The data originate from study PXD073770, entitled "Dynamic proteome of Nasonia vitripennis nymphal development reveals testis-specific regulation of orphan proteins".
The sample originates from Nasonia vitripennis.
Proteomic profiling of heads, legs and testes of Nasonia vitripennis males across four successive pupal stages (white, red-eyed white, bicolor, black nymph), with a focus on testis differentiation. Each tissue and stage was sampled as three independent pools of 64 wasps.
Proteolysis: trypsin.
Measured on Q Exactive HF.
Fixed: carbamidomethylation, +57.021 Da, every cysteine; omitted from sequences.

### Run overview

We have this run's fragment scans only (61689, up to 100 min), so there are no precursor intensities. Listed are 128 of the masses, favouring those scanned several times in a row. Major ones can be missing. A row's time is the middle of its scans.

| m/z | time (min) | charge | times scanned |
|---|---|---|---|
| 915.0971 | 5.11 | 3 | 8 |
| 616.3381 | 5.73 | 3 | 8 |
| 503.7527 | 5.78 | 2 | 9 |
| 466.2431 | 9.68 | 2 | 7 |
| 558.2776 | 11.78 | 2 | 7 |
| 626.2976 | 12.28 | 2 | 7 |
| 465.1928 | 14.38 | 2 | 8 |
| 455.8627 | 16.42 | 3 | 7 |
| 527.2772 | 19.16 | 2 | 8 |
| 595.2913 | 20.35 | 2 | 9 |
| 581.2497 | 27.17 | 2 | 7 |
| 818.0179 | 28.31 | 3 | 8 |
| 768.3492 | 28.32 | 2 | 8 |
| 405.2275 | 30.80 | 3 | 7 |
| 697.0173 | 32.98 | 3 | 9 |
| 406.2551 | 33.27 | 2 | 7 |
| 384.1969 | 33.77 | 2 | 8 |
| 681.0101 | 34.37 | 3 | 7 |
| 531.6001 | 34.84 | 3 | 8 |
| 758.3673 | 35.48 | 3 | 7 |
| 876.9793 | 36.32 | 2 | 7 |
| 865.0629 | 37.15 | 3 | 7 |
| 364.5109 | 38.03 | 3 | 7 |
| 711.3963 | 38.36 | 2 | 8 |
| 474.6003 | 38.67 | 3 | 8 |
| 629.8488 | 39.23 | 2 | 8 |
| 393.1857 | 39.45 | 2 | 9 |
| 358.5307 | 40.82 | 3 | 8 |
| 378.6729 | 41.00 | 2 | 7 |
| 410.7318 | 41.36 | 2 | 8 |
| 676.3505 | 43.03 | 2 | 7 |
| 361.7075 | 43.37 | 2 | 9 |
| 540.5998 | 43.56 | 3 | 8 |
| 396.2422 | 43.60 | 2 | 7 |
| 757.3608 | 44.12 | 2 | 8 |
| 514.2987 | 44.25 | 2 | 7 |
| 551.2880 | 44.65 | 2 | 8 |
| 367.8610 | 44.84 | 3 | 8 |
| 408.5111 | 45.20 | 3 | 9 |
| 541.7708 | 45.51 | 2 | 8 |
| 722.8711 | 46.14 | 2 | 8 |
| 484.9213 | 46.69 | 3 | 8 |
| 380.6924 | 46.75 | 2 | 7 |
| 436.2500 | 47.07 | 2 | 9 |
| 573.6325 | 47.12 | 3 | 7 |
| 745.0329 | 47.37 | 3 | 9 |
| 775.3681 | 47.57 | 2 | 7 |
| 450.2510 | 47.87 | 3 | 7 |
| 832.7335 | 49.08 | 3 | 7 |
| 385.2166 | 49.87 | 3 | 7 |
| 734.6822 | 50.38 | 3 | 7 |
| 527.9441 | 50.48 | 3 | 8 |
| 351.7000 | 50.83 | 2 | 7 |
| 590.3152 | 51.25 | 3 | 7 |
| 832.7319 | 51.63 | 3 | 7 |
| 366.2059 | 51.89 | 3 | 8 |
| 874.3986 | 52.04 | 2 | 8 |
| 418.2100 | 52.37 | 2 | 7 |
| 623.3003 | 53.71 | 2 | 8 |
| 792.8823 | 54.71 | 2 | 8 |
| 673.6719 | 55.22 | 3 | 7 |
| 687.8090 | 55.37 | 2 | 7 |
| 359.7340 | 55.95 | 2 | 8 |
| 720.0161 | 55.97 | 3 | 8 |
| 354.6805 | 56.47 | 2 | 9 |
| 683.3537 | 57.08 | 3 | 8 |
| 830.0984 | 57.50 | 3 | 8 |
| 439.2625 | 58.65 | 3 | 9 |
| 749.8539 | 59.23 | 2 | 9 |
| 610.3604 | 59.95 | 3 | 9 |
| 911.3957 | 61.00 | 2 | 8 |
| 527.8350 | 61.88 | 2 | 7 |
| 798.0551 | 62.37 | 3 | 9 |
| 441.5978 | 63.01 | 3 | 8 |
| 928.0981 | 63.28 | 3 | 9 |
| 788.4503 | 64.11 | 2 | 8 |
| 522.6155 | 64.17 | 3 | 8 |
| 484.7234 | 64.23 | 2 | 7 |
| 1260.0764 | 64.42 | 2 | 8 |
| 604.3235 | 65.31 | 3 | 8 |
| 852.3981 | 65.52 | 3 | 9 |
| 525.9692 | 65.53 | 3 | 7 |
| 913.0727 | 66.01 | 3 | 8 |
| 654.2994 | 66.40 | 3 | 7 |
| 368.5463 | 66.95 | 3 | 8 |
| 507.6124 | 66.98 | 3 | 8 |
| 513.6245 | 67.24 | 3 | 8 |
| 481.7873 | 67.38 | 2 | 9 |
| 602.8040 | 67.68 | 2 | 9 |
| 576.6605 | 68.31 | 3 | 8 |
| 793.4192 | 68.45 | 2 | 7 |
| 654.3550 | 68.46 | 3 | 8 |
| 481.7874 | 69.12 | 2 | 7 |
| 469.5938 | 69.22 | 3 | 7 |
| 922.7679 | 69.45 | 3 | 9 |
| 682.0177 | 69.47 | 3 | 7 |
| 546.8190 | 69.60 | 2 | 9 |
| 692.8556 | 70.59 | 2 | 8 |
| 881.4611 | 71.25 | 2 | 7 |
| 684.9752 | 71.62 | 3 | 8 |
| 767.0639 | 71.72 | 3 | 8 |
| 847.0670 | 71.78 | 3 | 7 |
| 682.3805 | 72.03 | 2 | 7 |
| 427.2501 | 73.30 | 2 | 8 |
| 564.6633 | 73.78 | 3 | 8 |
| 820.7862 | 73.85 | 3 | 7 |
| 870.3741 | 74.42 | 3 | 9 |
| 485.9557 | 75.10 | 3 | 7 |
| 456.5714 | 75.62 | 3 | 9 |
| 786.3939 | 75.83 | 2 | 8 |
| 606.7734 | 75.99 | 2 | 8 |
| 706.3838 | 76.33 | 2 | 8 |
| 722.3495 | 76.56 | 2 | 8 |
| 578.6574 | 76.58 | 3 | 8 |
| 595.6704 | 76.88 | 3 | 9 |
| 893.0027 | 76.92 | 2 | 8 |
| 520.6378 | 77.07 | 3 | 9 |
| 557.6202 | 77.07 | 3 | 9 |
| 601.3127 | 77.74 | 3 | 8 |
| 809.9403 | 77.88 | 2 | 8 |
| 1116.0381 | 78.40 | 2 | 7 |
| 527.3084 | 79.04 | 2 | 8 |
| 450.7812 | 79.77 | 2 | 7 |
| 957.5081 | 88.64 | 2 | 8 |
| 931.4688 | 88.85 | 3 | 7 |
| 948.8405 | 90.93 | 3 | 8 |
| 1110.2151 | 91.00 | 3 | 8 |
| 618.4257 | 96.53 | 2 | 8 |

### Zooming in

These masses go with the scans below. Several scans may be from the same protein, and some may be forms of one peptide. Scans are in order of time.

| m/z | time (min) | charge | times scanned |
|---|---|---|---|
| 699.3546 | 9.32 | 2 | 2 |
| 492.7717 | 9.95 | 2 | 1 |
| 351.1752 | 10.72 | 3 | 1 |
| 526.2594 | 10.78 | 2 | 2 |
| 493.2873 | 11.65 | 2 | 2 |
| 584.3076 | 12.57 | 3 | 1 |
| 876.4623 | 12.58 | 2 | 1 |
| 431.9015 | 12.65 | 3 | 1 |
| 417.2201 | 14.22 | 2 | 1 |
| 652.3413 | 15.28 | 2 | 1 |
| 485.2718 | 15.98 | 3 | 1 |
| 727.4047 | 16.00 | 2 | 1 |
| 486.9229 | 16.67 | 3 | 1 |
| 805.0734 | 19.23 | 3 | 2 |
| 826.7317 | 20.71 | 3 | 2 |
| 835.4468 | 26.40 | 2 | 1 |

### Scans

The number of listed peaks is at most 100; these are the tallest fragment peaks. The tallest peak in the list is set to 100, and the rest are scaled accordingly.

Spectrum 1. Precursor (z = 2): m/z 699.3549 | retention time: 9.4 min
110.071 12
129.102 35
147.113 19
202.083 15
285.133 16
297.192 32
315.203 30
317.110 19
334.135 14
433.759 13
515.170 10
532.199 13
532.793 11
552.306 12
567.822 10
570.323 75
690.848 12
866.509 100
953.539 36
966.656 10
Assignment: SNDQSPAKPASPAK (prob. 0.99)
Source protein: Uncharacterized protein (A0A7M7LJU2)
Ion assignments: 129.102 (y1-H2O+), 147.113 (y1+), 202.083 (b2+), 297.192 (y3-H2O+), 315.203 (y3+), 317.110 (b3+), 433.759 (y9++), 515.170 (b5-NH3+), 532.199 (b5+), 532.793 (y11-NH3++), 552.306 (y6-H2O+), 570.323 (y6+), 690.848 (precursor-NH3++), 866.509 (y9+), 953.539 (y10+)

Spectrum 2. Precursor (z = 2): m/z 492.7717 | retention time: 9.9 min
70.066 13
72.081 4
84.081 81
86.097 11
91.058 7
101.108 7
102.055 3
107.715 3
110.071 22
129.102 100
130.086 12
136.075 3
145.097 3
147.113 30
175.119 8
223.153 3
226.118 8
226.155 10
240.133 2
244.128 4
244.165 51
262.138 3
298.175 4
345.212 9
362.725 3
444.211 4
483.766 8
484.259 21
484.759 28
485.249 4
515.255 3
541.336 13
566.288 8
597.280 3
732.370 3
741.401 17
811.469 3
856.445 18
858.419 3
Assignment: KDAEPVTPK (prob. 0.99)
Source protein: Uncharacterized protein (A0A7M7LJU2)
Ion assignments: 70.066 (imm(P)), 72.081 (imm(V)), 84.081 (imm(K-NH3)), 101.108 (a1+), 102.055 (imm(E)), 129.102 (y1-H2O+), 130.086 (y1-NH3+), 147.113 (y1+), 226.118 (b2-H2O+), 226.155 (y2-H2O+), 244.128 (b2+), 244.165 (y2+), 298.175 (internal-PVT), 345.212 (y3+), 444.211 (b4+), 483.766 (precursor-H2O++), 484.259 (precursor-NH3++), 541.336 (y5+), 741.401 (y7+), 856.445 (y8+)

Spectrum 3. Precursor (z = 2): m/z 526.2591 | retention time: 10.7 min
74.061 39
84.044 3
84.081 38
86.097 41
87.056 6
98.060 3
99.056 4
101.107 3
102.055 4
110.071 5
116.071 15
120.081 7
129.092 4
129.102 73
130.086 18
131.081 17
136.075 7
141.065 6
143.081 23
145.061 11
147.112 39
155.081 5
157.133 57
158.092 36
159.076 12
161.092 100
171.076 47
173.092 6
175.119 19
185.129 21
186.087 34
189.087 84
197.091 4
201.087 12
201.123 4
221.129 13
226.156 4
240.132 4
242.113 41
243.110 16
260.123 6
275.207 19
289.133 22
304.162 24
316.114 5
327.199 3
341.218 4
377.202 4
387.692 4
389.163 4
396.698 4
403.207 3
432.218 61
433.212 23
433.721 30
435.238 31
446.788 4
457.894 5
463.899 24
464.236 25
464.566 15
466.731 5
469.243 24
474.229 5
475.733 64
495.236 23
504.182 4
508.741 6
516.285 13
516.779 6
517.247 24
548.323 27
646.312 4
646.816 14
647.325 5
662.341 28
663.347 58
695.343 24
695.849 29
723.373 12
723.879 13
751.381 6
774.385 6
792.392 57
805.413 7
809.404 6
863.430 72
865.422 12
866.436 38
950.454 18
Assignment: TSAEDICKK (prob. 0.99)
Source protein: Uncharacterized protein (A0A7M7LJU2)
Ion assignments: 74.061 (a1+), 84.044 (imm(E-H2O)), 84.081 (imm(K-NH3)), 86.097 (imm(L/I)), 101.107 (imm(K)), 102.055 (imm(E)), 129.102 (y1-H2O+), 130.086 (y1-NH3+), 131.081 (internal-SA-CO), 141.065 (internal-SA-H2O), 147.112 (y1+), 159.076 (internal-SA), 161.092 (a2+), 171.076 (b2-H2O+), 173.092 (internal-AE-CO), 189.087 (b2+), 201.087 (internal-AE), 242.113 (b3-H2O+), 260.123 (b3+), 275.207 (y2+), 289.133 (internal-CK), 316.114 (internal-AED), 387.692 (y6-H2O++), 389.163 (b4+), 396.698 (y6++), 432.218 (y7++), 435.238 (y3+), 466.731 (y8-H2O++), 475.733 (y8++), 517.247 (precursor-H2O++), 548.323 (y4+), 663.347 (y5+), 774.385 (y6-H2O+), 792.392 (y6+), 863.430 (y7+), 950.454 (y8+)

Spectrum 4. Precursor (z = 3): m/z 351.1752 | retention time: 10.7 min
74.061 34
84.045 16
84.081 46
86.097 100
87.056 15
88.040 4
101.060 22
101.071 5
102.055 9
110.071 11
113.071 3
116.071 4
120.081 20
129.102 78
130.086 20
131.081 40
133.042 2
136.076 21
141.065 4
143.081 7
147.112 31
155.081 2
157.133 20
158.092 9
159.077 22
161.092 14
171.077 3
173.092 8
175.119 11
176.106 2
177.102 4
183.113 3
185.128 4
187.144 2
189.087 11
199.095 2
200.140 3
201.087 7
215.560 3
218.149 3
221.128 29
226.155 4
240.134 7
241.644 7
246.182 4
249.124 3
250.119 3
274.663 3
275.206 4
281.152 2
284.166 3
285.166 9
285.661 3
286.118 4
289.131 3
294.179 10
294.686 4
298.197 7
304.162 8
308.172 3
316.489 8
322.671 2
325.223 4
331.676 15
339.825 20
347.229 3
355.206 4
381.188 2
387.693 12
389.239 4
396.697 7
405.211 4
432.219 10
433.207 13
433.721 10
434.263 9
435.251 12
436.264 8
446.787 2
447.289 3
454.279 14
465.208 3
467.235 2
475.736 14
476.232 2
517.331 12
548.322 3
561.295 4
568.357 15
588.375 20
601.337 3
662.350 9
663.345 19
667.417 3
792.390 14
The same neutral mass as scan 3, in a different charge state and at about the same time. The peaks in common include that scan's y1+, y2+, y4+, y5+, y6+, y6++, y7++ and y8++.
Assignment: TSAEDICKK (prob. 0.99)
Source protein: Uncharacterized protein (A0A7M7LJU2)
Ion assignments: 74.061 (y1++), 84.045 (imm(E-H2O)), 84.081 (imm(K-NH3)), 86.097 (imm(L/I)), 88.040 (imm(D)), 102.055 (imm(E)), 129.102 (y1-H2O+), 130.086 (y1-NH3+), 133.042 (imm(C(cam))), 147.112 (y1+), 161.092 (a2+), 171.077 (b2-H2O+), 189.087 (b2+), 274.663 (y4++), 275.206 (y2+), 387.693 (y6-H2O++), 396.697 (y6++), 432.219 (y7++), 475.736 (y8++), 548.322 (y4+), 663.345 (y5+), 792.390 (y6+)

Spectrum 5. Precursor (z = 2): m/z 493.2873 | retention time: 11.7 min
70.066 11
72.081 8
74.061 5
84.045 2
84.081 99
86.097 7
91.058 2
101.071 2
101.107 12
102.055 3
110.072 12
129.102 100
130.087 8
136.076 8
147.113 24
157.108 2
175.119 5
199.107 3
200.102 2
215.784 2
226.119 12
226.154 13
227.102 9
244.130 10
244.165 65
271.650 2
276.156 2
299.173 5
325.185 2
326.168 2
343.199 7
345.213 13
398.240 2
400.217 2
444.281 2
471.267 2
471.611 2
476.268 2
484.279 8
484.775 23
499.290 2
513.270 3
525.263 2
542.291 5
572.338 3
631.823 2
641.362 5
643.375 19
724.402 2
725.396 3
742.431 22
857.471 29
Assignment: KDVAQVTPK (prob. 0.99)
Source protein: Uncharacterized protein (A0A7M7LJU2)
Ion assignments: 70.066 (imm(P)), 72.081 (imm(V)), 74.061 (imm(T)), 84.045 (imm(Q-NH3)), 84.081 (imm(K-NH3)), 101.071 (imm(Q)), 101.107 (a1+), 129.102 (y1-H2O+), 130.087 (y1-NH3+), 147.113 (y1+), 199.107 (b4-NH3++), 200.102 (internal-AQ), 226.119 (b2-H2O+), 226.154 (y2-H2O+), 227.102 (b2-NH3+), 244.130 (b2+), 244.165 (y2+), 271.650 (b5++), 299.173 (internal-VAQ), 325.185 (b3-H2O+), 326.168 (b3-NH3+), 343.199 (b3+), 345.213 (y3+), 398.240 (internal-VAQV), 400.217 (internal-AQVT), 444.281 (y4+), 484.279 (precursor-H2O++), 484.775 (precursor-NH3++), 525.263 (b5-NH3+), 542.291 (b5+), 572.338 (y5+), 641.362 (b6+), 643.375 (y6+), 724.402 (b7-H2O+), 857.471 (y8+)

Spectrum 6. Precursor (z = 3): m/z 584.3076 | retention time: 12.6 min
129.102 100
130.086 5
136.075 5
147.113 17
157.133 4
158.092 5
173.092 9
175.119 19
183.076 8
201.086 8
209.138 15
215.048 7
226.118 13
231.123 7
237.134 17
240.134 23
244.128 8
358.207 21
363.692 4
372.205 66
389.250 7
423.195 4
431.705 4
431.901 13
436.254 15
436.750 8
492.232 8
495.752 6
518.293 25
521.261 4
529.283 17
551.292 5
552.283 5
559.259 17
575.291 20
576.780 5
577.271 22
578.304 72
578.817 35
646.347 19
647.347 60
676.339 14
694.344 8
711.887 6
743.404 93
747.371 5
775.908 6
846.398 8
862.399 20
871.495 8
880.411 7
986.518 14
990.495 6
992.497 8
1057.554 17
Assignment: EAEKHVADKPQEITR (prob. 0.99)
Source protein: Uncharacterized protein (A0A7M7LJU2)
Ion assignments: 158.092 (y1-NH3+), 173.092 (a2+), 175.119 (y1+), 183.076 (b2-H2O+), 201.086 (b2+), 209.138 (internal-HV-CO), 226.118 (internal-PQ), 237.134 (internal-HV), 244.128 (internal-DK), 363.692 (y6-NH3++), 372.205 (y6++), 389.250 (y3+), 423.195 (internal-HVAD), 431.705 (b8-H2O++), 436.254 (y7++), 495.752 (b9-H2O++), 518.293 (y4+), 529.283 (y9++), 577.271 (b5-H2O+), 578.304 (precursor-H2O+++), 578.817 (y10++), 646.347 (y5+), 647.347 (y11++), 676.339 (b6-H2O+), 694.344 (b6+), 743.404 (y6+), 747.371 (b7-H2O+), 775.908 (y13++), 862.399 (b8-H2O+), 871.495 (y7+), 880.411 (b8+), 986.518 (y8+), 990.495 (b9-H2O+), 1057.554 (y9+)

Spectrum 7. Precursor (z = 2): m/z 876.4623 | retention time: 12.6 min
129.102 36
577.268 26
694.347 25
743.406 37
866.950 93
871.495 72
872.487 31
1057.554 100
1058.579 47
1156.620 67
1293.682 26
Assignment: EAEKHVADKPQEITR isolated at M+1 (prob. 0.90)
Source protein: Uncharacterized protein (A0A7M7LJU2)
Ion assignments: 577.268 (b5-H2O+), 694.347 (b6+), 743.406 (y6+), 866.950 (precursor-H2O++), 871.495 (y7+), 1057.554 (y9+), 1156.620 (y10+), 1293.682 (y11+)

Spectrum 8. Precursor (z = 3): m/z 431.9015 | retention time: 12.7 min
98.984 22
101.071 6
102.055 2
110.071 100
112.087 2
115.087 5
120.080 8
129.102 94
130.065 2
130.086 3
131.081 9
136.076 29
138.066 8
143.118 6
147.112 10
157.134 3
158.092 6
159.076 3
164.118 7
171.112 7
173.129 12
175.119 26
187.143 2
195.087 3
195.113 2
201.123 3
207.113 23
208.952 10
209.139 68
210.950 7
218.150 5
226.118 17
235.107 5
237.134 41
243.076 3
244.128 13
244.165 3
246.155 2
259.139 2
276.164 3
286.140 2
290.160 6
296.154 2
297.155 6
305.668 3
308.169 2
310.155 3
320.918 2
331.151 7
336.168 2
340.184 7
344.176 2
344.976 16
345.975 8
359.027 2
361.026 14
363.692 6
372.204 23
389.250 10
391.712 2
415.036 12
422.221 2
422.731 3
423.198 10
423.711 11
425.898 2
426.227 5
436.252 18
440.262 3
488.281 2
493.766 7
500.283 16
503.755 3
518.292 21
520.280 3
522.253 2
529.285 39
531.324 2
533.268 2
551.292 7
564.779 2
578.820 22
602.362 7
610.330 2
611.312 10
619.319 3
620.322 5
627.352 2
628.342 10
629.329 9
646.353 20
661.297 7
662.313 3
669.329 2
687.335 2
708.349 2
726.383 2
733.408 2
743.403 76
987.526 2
Against scan 6, the neutral mass is about 457.22 Da lighter. Shared peaks include that scan's y3+, y4+, y5+, y6+, y6++, y7++, y9++ and y10++. Shifted by that mass: scan 6's b8+ to 423.198 (b4+ here).
Assignment: HVADKPQEITR (prob. 0.99)
Source protein: Uncharacterized protein (A0A7M7LJU2)
Ion assignments: 101.071 (imm(Q)), 102.055 (imm(E)), 110.071 (imm(H)), 112.087 (imm(R-NH3)), 143.118 (internal-VA-CO), 158.092 (y1-NH3+), 171.112 (internal-VA), 175.119 (y1+), 209.139 (a2+), 226.118 (internal-PQ), 237.134 (b2+), 244.128 (internal-DK), 259.139 (y2-NH3+), 276.164 (y2+), 286.140 (internal-VAD), 290.160 (b3-H2O+), 308.169 (b3+), 363.692 (y6-NH3++), 372.204 (y6++), 389.250 (y3+), 423.198 (b4+), 425.898 (precursor-H2O+++), 426.227 (precursor-NH3+++), 436.252 (y7++), 493.766 (y8++), 500.283 (y4-H2O+), 518.292 (y4+), 520.280 (y9-H2O++), 529.285 (y9++), 551.292 (b5+), 578.820 (y10++), 628.342 (y5-H2O+), 629.329 (y5-NH3+), 646.353 (y5+), 726.383 (y6-NH3+), 743.403 (y6+)

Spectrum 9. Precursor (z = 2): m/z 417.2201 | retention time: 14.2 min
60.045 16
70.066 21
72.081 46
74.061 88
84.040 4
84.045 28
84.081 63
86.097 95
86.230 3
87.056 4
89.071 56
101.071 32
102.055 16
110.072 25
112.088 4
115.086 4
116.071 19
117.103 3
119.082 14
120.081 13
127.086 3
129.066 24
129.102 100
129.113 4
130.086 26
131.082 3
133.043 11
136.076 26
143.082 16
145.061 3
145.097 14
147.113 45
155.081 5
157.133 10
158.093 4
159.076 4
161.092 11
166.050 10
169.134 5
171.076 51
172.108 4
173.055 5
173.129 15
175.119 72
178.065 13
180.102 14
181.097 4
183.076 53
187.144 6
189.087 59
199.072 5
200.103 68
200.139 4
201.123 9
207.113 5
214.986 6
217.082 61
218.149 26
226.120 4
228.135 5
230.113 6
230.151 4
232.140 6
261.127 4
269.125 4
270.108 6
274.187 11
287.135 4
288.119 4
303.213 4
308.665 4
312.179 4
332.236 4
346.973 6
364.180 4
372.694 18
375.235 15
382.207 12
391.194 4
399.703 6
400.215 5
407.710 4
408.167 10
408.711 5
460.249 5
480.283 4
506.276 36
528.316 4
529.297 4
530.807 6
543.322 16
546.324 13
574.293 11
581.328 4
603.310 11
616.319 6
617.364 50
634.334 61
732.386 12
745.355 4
Assignment: TDAQSLAK (prob. 0.99)
Source protein: Uncharacterized protein (A0A7M7LJU2)
Ion assignments: 60.045 (imm(S)), 74.061 (a1+), 84.045 (imm(Q-NH3)), 84.081 (imm(K-NH3)), 86.097 (imm(L/I)), 101.071 (imm(Q)), 129.102 (y1-H2O+), 130.086 (y1-NH3+), 147.113 (y1+), 189.087 (a2+), 199.072 (b2-H2O+), 200.139 (y2-H2O+), 201.123 (y2-NH3+), 217.082 (b2+), 218.149 (y2+), 269.125 (internal-AQS-H2O), 270.108 (b3-H2O+), 287.135 (internal-AQS), 288.119 (b3+), 408.711 (precursor-NH3++), 528.316 (y5-H2O+), 529.297 (y5-NH3+), 546.324 (y5+), 617.364 (y6+), 732.386 (y7+)

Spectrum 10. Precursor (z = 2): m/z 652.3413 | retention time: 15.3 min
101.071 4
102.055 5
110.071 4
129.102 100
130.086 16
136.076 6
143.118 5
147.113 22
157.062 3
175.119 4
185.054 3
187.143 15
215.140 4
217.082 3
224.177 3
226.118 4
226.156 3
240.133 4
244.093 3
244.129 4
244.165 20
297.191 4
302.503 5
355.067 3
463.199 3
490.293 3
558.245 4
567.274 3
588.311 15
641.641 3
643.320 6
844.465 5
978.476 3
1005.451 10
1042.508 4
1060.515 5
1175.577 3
Assignment: KDDTPVTTTTPK (prob. 0.90)
Source protein: Uncharacterized protein (A0A7M7LJU2)
Ion assignments: 129.102 (y1-H2O+), 130.086 (y1-NH3+), 147.113 (y1+), 226.118 (b2-H2O+), 226.156 (y2-H2O+), 244.129 (b2+), 244.165 (y2+), 1042.508 (b10-H2O+), 1060.515 (b10+), 1175.577 (y11+)

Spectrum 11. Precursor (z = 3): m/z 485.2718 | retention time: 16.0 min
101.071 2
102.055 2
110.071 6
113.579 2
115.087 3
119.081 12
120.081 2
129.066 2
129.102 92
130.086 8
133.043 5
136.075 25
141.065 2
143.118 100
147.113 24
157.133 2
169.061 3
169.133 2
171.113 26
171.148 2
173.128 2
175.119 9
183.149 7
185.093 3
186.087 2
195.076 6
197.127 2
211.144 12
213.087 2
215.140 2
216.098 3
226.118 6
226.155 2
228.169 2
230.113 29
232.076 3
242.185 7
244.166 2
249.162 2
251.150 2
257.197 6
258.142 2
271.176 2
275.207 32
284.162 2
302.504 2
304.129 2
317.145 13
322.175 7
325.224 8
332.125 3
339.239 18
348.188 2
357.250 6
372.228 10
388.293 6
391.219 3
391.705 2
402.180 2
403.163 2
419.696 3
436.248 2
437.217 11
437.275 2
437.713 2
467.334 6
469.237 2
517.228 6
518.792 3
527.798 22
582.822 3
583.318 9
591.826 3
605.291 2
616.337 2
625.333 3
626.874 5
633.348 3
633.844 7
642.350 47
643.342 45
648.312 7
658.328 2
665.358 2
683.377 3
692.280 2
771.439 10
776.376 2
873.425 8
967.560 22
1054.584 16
Assignment: AVTQSPVKPSSPQK (prob. 0.99)
Source protein: Uncharacterized protein (A0A7M7LJU2)
Ion assignments: 101.071 (imm(Q)), 129.102 (y1-H2O+), 130.086 (y1-NH3+), 143.118 (a2+), 147.113 (y1+), 169.133 (internal-PV-CO), 171.113 (b2+), 185.093 (internal-SP), 197.127 (internal-PV), 216.098 (internal-QS), 226.118 (internal-PQ), 226.155 (internal-KP), 228.169 (internal-VK), 230.113 (internal-TQ), 244.166 (a3+), 258.142 (y2-NH3+), 284.162 (internal-SPV), 317.145 (internal-TQS), 322.175 (y6++), 325.224 (internal-PVK), 372.228 (y3+), 469.237 (b5-H2O+), 518.792 (y10-H2O++), 527.798 (y10++), 582.822 (y11-H2O++), 583.318 (y11-NH3++), 591.826 (y11++), 625.333 (y6-H2O+), 633.348 (y12-H2O++), 633.844 (y12-NH3++), 642.350 (y12++), 643.342 (y6+), 665.358 (b7-H2O+), 683.377 (b7+), 771.439 (y7+), 967.560 (y9+), 1054.584 (y10+)

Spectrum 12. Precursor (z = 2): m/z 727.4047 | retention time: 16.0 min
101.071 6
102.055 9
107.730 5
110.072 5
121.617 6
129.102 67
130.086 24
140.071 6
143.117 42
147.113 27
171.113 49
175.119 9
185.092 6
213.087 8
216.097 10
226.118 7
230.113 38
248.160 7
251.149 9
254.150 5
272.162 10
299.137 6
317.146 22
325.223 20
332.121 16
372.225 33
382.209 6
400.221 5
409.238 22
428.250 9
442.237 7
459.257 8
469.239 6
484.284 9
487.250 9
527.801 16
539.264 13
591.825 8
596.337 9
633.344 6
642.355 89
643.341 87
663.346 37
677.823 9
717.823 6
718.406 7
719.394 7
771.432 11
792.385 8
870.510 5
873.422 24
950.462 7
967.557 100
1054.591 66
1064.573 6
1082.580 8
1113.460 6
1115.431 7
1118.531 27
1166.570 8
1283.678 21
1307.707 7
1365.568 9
Same neutral mass as scan 11, in a different charge state and at about the same time. Recurring here: scan 11's y3+, y6+, y7+, y9+, y10+, y10++, y11++ and y12++.
Assignment: AVTQSPVKPSSPQK (prob. 0.99)
Source protein: Uncharacterized protein (A0A7M7LJU2)
Ion assignments: 101.071 (imm(Q)), 129.102 (y1-H2O+), 130.086 (y1-NH3+), 143.117 (a2+), 147.113 (y1+), 171.113 (b2+), 185.092 (internal-SP), 216.097 (internal-QS), 226.118 (internal-PQ), 230.113 (internal-TQ), 254.150 (b3-H2O+), 272.162 (b3+), 299.137 (internal-TQS-H2O), 317.146 (internal-TQS), 325.223 (internal-PVK), 372.225 (y3+), 382.209 (b4-H2O+), 400.221 (b4+), 442.237 (y4-NH3+), 459.257 (y4+), 469.239 (b5-H2O+), 484.284 (y9++), 487.250 (b5+), 527.801 (y10++), 591.825 (y11++), 596.337 (internal-PVKPSS), 633.344 (y12-H2O++), 642.355 (y12++), 643.341 (y6+), 718.406 (precursor-H2O++), 771.432 (y7+), 870.510 (y8+), 967.557 (y9+), 1054.591 (y10+), 1064.573 (b11-H2O+), 1082.580 (b11+), 1283.678 (y12+), 1307.707 (b13+)

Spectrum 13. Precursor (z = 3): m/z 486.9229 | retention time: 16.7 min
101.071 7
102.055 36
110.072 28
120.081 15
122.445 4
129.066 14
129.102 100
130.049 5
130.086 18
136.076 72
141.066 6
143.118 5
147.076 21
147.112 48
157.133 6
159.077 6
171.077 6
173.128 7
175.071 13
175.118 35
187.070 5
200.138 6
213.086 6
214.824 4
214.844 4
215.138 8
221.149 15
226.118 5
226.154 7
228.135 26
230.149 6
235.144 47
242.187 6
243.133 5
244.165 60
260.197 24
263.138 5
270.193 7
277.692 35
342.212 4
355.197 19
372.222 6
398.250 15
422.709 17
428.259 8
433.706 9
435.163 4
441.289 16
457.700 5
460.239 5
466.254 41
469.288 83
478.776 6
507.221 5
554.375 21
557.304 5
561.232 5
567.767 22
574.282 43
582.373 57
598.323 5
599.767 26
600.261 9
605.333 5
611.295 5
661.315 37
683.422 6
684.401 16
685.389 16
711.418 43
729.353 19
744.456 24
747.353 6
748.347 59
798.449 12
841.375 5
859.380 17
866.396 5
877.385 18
Assignment: LRQALESSSDQPK (prob. 0.99)
Source protein: Uncharacterized protein (A0A7M7LJU2)
Ion assignments: 101.071 (imm(Q)), 102.055 (imm(E)), 129.102 (y1-H2O+), 130.086 (y1-NH3+), 147.076 (internal-SS-CO), 147.112 (y1+), 175.071 (internal-SS), 215.138 (internal-LE-CO), 226.118 (internal-QP), 226.154 (y2-H2O+), 235.144 (b4++), 243.133 (internal-LE), 244.165 (y2+), 270.193 (b2+), 355.197 (y3-NH3+), 372.222 (y3+), 398.250 (b3+), 441.289 (a4+), 469.288 (b4+), 554.375 (a5+), 574.282 (y5+), 582.373 (b5+), 661.315 (y6+), 683.422 (a6+), 711.418 (b6+), 748.347 (y7+), 798.449 (b7+), 859.380 (y8-H2O+), 877.385 (y8+)

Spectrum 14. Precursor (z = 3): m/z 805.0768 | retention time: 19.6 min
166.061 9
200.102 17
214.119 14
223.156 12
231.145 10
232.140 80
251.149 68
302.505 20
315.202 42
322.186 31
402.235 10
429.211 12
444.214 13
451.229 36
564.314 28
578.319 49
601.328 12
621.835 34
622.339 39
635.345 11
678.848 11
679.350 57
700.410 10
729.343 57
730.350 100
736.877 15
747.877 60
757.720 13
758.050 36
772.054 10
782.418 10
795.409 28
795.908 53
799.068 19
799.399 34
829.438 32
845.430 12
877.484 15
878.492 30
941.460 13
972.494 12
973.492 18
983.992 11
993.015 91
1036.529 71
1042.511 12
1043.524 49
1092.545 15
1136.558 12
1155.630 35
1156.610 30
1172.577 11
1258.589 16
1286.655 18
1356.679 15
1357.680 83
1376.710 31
Assignment: AAAQSPAKTDTESPTKEVAQSPAK (prob. 0.99)
Source protein: Uncharacterized protein (A0A7M7LJU2)
Ion assignments: 214.119 (b3+), 315.202 (y3+), 402.235 (y4+), 429.211 (b5+), 578.319 (y11++), 601.328 (y6+), 621.835 (y12++), 622.339 (y12++ isotope), 736.877 (y14++), 757.720 (y22+++), 799.068 (precursor-H2O+++), 799.399 (precursor-NH3+++), 829.438 (y8+), 941.460 (b10+), 983.992 (y19-H2O++), 993.015 (y19++), 1036.529 (y20++), 1042.511 (b11+), 1155.630 (y11+), 1258.589 (b13+)

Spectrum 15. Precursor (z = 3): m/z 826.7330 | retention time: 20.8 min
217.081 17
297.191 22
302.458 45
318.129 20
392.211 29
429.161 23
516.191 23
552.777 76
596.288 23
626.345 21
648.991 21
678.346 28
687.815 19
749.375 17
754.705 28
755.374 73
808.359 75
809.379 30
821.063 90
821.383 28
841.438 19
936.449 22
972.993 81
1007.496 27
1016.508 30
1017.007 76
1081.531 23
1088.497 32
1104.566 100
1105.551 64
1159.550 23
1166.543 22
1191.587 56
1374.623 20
Assignment: TDTESPTKEVAQSPAKTDAESSAK (prob. 0.99)
Source protein: Uncharacterized protein (A0A7M7LJU2)
Ion assignments: 217.081 (b2+), 297.191 (internal-PAK), 318.129 (b3+), 392.211 (y4+), 429.161 (b4-H2O+), 516.191 (b5-H2O+), 552.777 (y11++), 596.288 (y12++), 626.345 (internal-PTKEVA), 687.815 (b13++), 754.705 (y22+++), 808.359 (y8+), 821.063 (precursor-NH3+++), 936.449 (y9+), 972.993 (y19++), 1007.496 (y10+), 1016.508 (y20++), 1088.497 (b10+), 1104.566 (y11+), 1159.550 (b11+), 1166.543 (b23++), 1191.587 (y12+), 1374.623 (b13+)

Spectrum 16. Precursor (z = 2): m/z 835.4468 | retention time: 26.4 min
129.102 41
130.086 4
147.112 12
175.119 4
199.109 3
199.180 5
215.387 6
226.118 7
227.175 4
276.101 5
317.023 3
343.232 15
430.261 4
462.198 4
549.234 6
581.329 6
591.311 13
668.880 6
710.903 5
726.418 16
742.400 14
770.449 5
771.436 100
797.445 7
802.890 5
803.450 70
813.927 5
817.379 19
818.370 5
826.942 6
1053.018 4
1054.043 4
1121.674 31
Assignment: SVM(+15.99)QSPVKAPAQSPVK (prob. 0.99)
Source protein: Uncharacterized protein (A0A7M7LJU2)
Ion assignments: 129.102 (y1-H2O+), 130.086 (y1-NH3+), 147.112 (y1+), 343.232 (y3+), 430.261 (y4+), 462.198 (b4+), 549.234 (b5+), 668.880 (y13++), 726.418 (y7+), 742.400 (y14++), 797.445 (y8+), 803.450 (precursor-CH4SO++), 826.942 (precursor-NH3++), 1121.674 (y11+)

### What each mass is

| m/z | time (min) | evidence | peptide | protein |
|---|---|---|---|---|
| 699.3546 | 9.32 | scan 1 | SNDQSPAKPASPAK | Uncharacterized protein (A0A7M7LJU2) |
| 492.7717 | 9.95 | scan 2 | KDAEPVTPK | Uncharacterized protein (A0A7M7LJU2) |
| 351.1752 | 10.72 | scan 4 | TSAEDICKK | Uncharacterized protein (A0A7M7LJU2) |
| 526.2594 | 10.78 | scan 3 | TSAEDICKK | Uncharacterized protein (A0A7M7LJU2) |
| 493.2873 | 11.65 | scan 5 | KDVAQVTPK | Uncharacterized protein (A0A7M7LJU2) |
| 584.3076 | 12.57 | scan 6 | EAEKHVADKPQEITR | Uncharacterized protein (A0A7M7LJU2) |
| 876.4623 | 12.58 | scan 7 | EAEKHVADKPQEITR isolated at M+1 | Uncharacterized protein (A0A7M7LJU2) |
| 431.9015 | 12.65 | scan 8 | HVADKPQEITR | Uncharacterized protein (A0A7M7LJU2) |
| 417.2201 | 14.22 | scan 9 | TDAQSLAK | Uncharacterized protein (A0A7M7LJU2) |
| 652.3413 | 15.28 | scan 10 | KDDTPVTTTTPK | Uncharacterized protein (A0A7M7LJU2) |
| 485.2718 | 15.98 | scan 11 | AVTQSPVKPSSPQK | Uncharacterized protein (A0A7M7LJU2) |
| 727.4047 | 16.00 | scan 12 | AVTQSPVKPSSPQK | Uncharacterized protein (A0A7M7LJU2) |
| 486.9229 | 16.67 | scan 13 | LRQALESSSDQPK | Uncharacterized protein (A0A7M7LJU2) |
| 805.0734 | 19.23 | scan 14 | AAAQSPAKTDTESPTKEVAQSPAK | Uncharacterized protein (A0A7M7LJU2) |
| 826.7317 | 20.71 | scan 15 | TDTESPTKEVAQSPAKTDAESSAK | Uncharacterized protein (A0A7M7LJU2) |
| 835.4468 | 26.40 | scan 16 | SVM(+15.99)QSPVKAPAQSPVK | Uncharacterized protein (A0A7M7LJU2) |

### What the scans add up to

- Scans 1, 2, 3, 4, 5, 6, 7, 8, 9, 10, 11, 12, 13, 14, 15 and 16: 13 peptides of Uncharacterized protein (A0A7M7LJU2). These scans cover residues 33-45, 158-166, 207-227, 244-297, 311-342, 351-358 and 367-380 of its 1183 residues.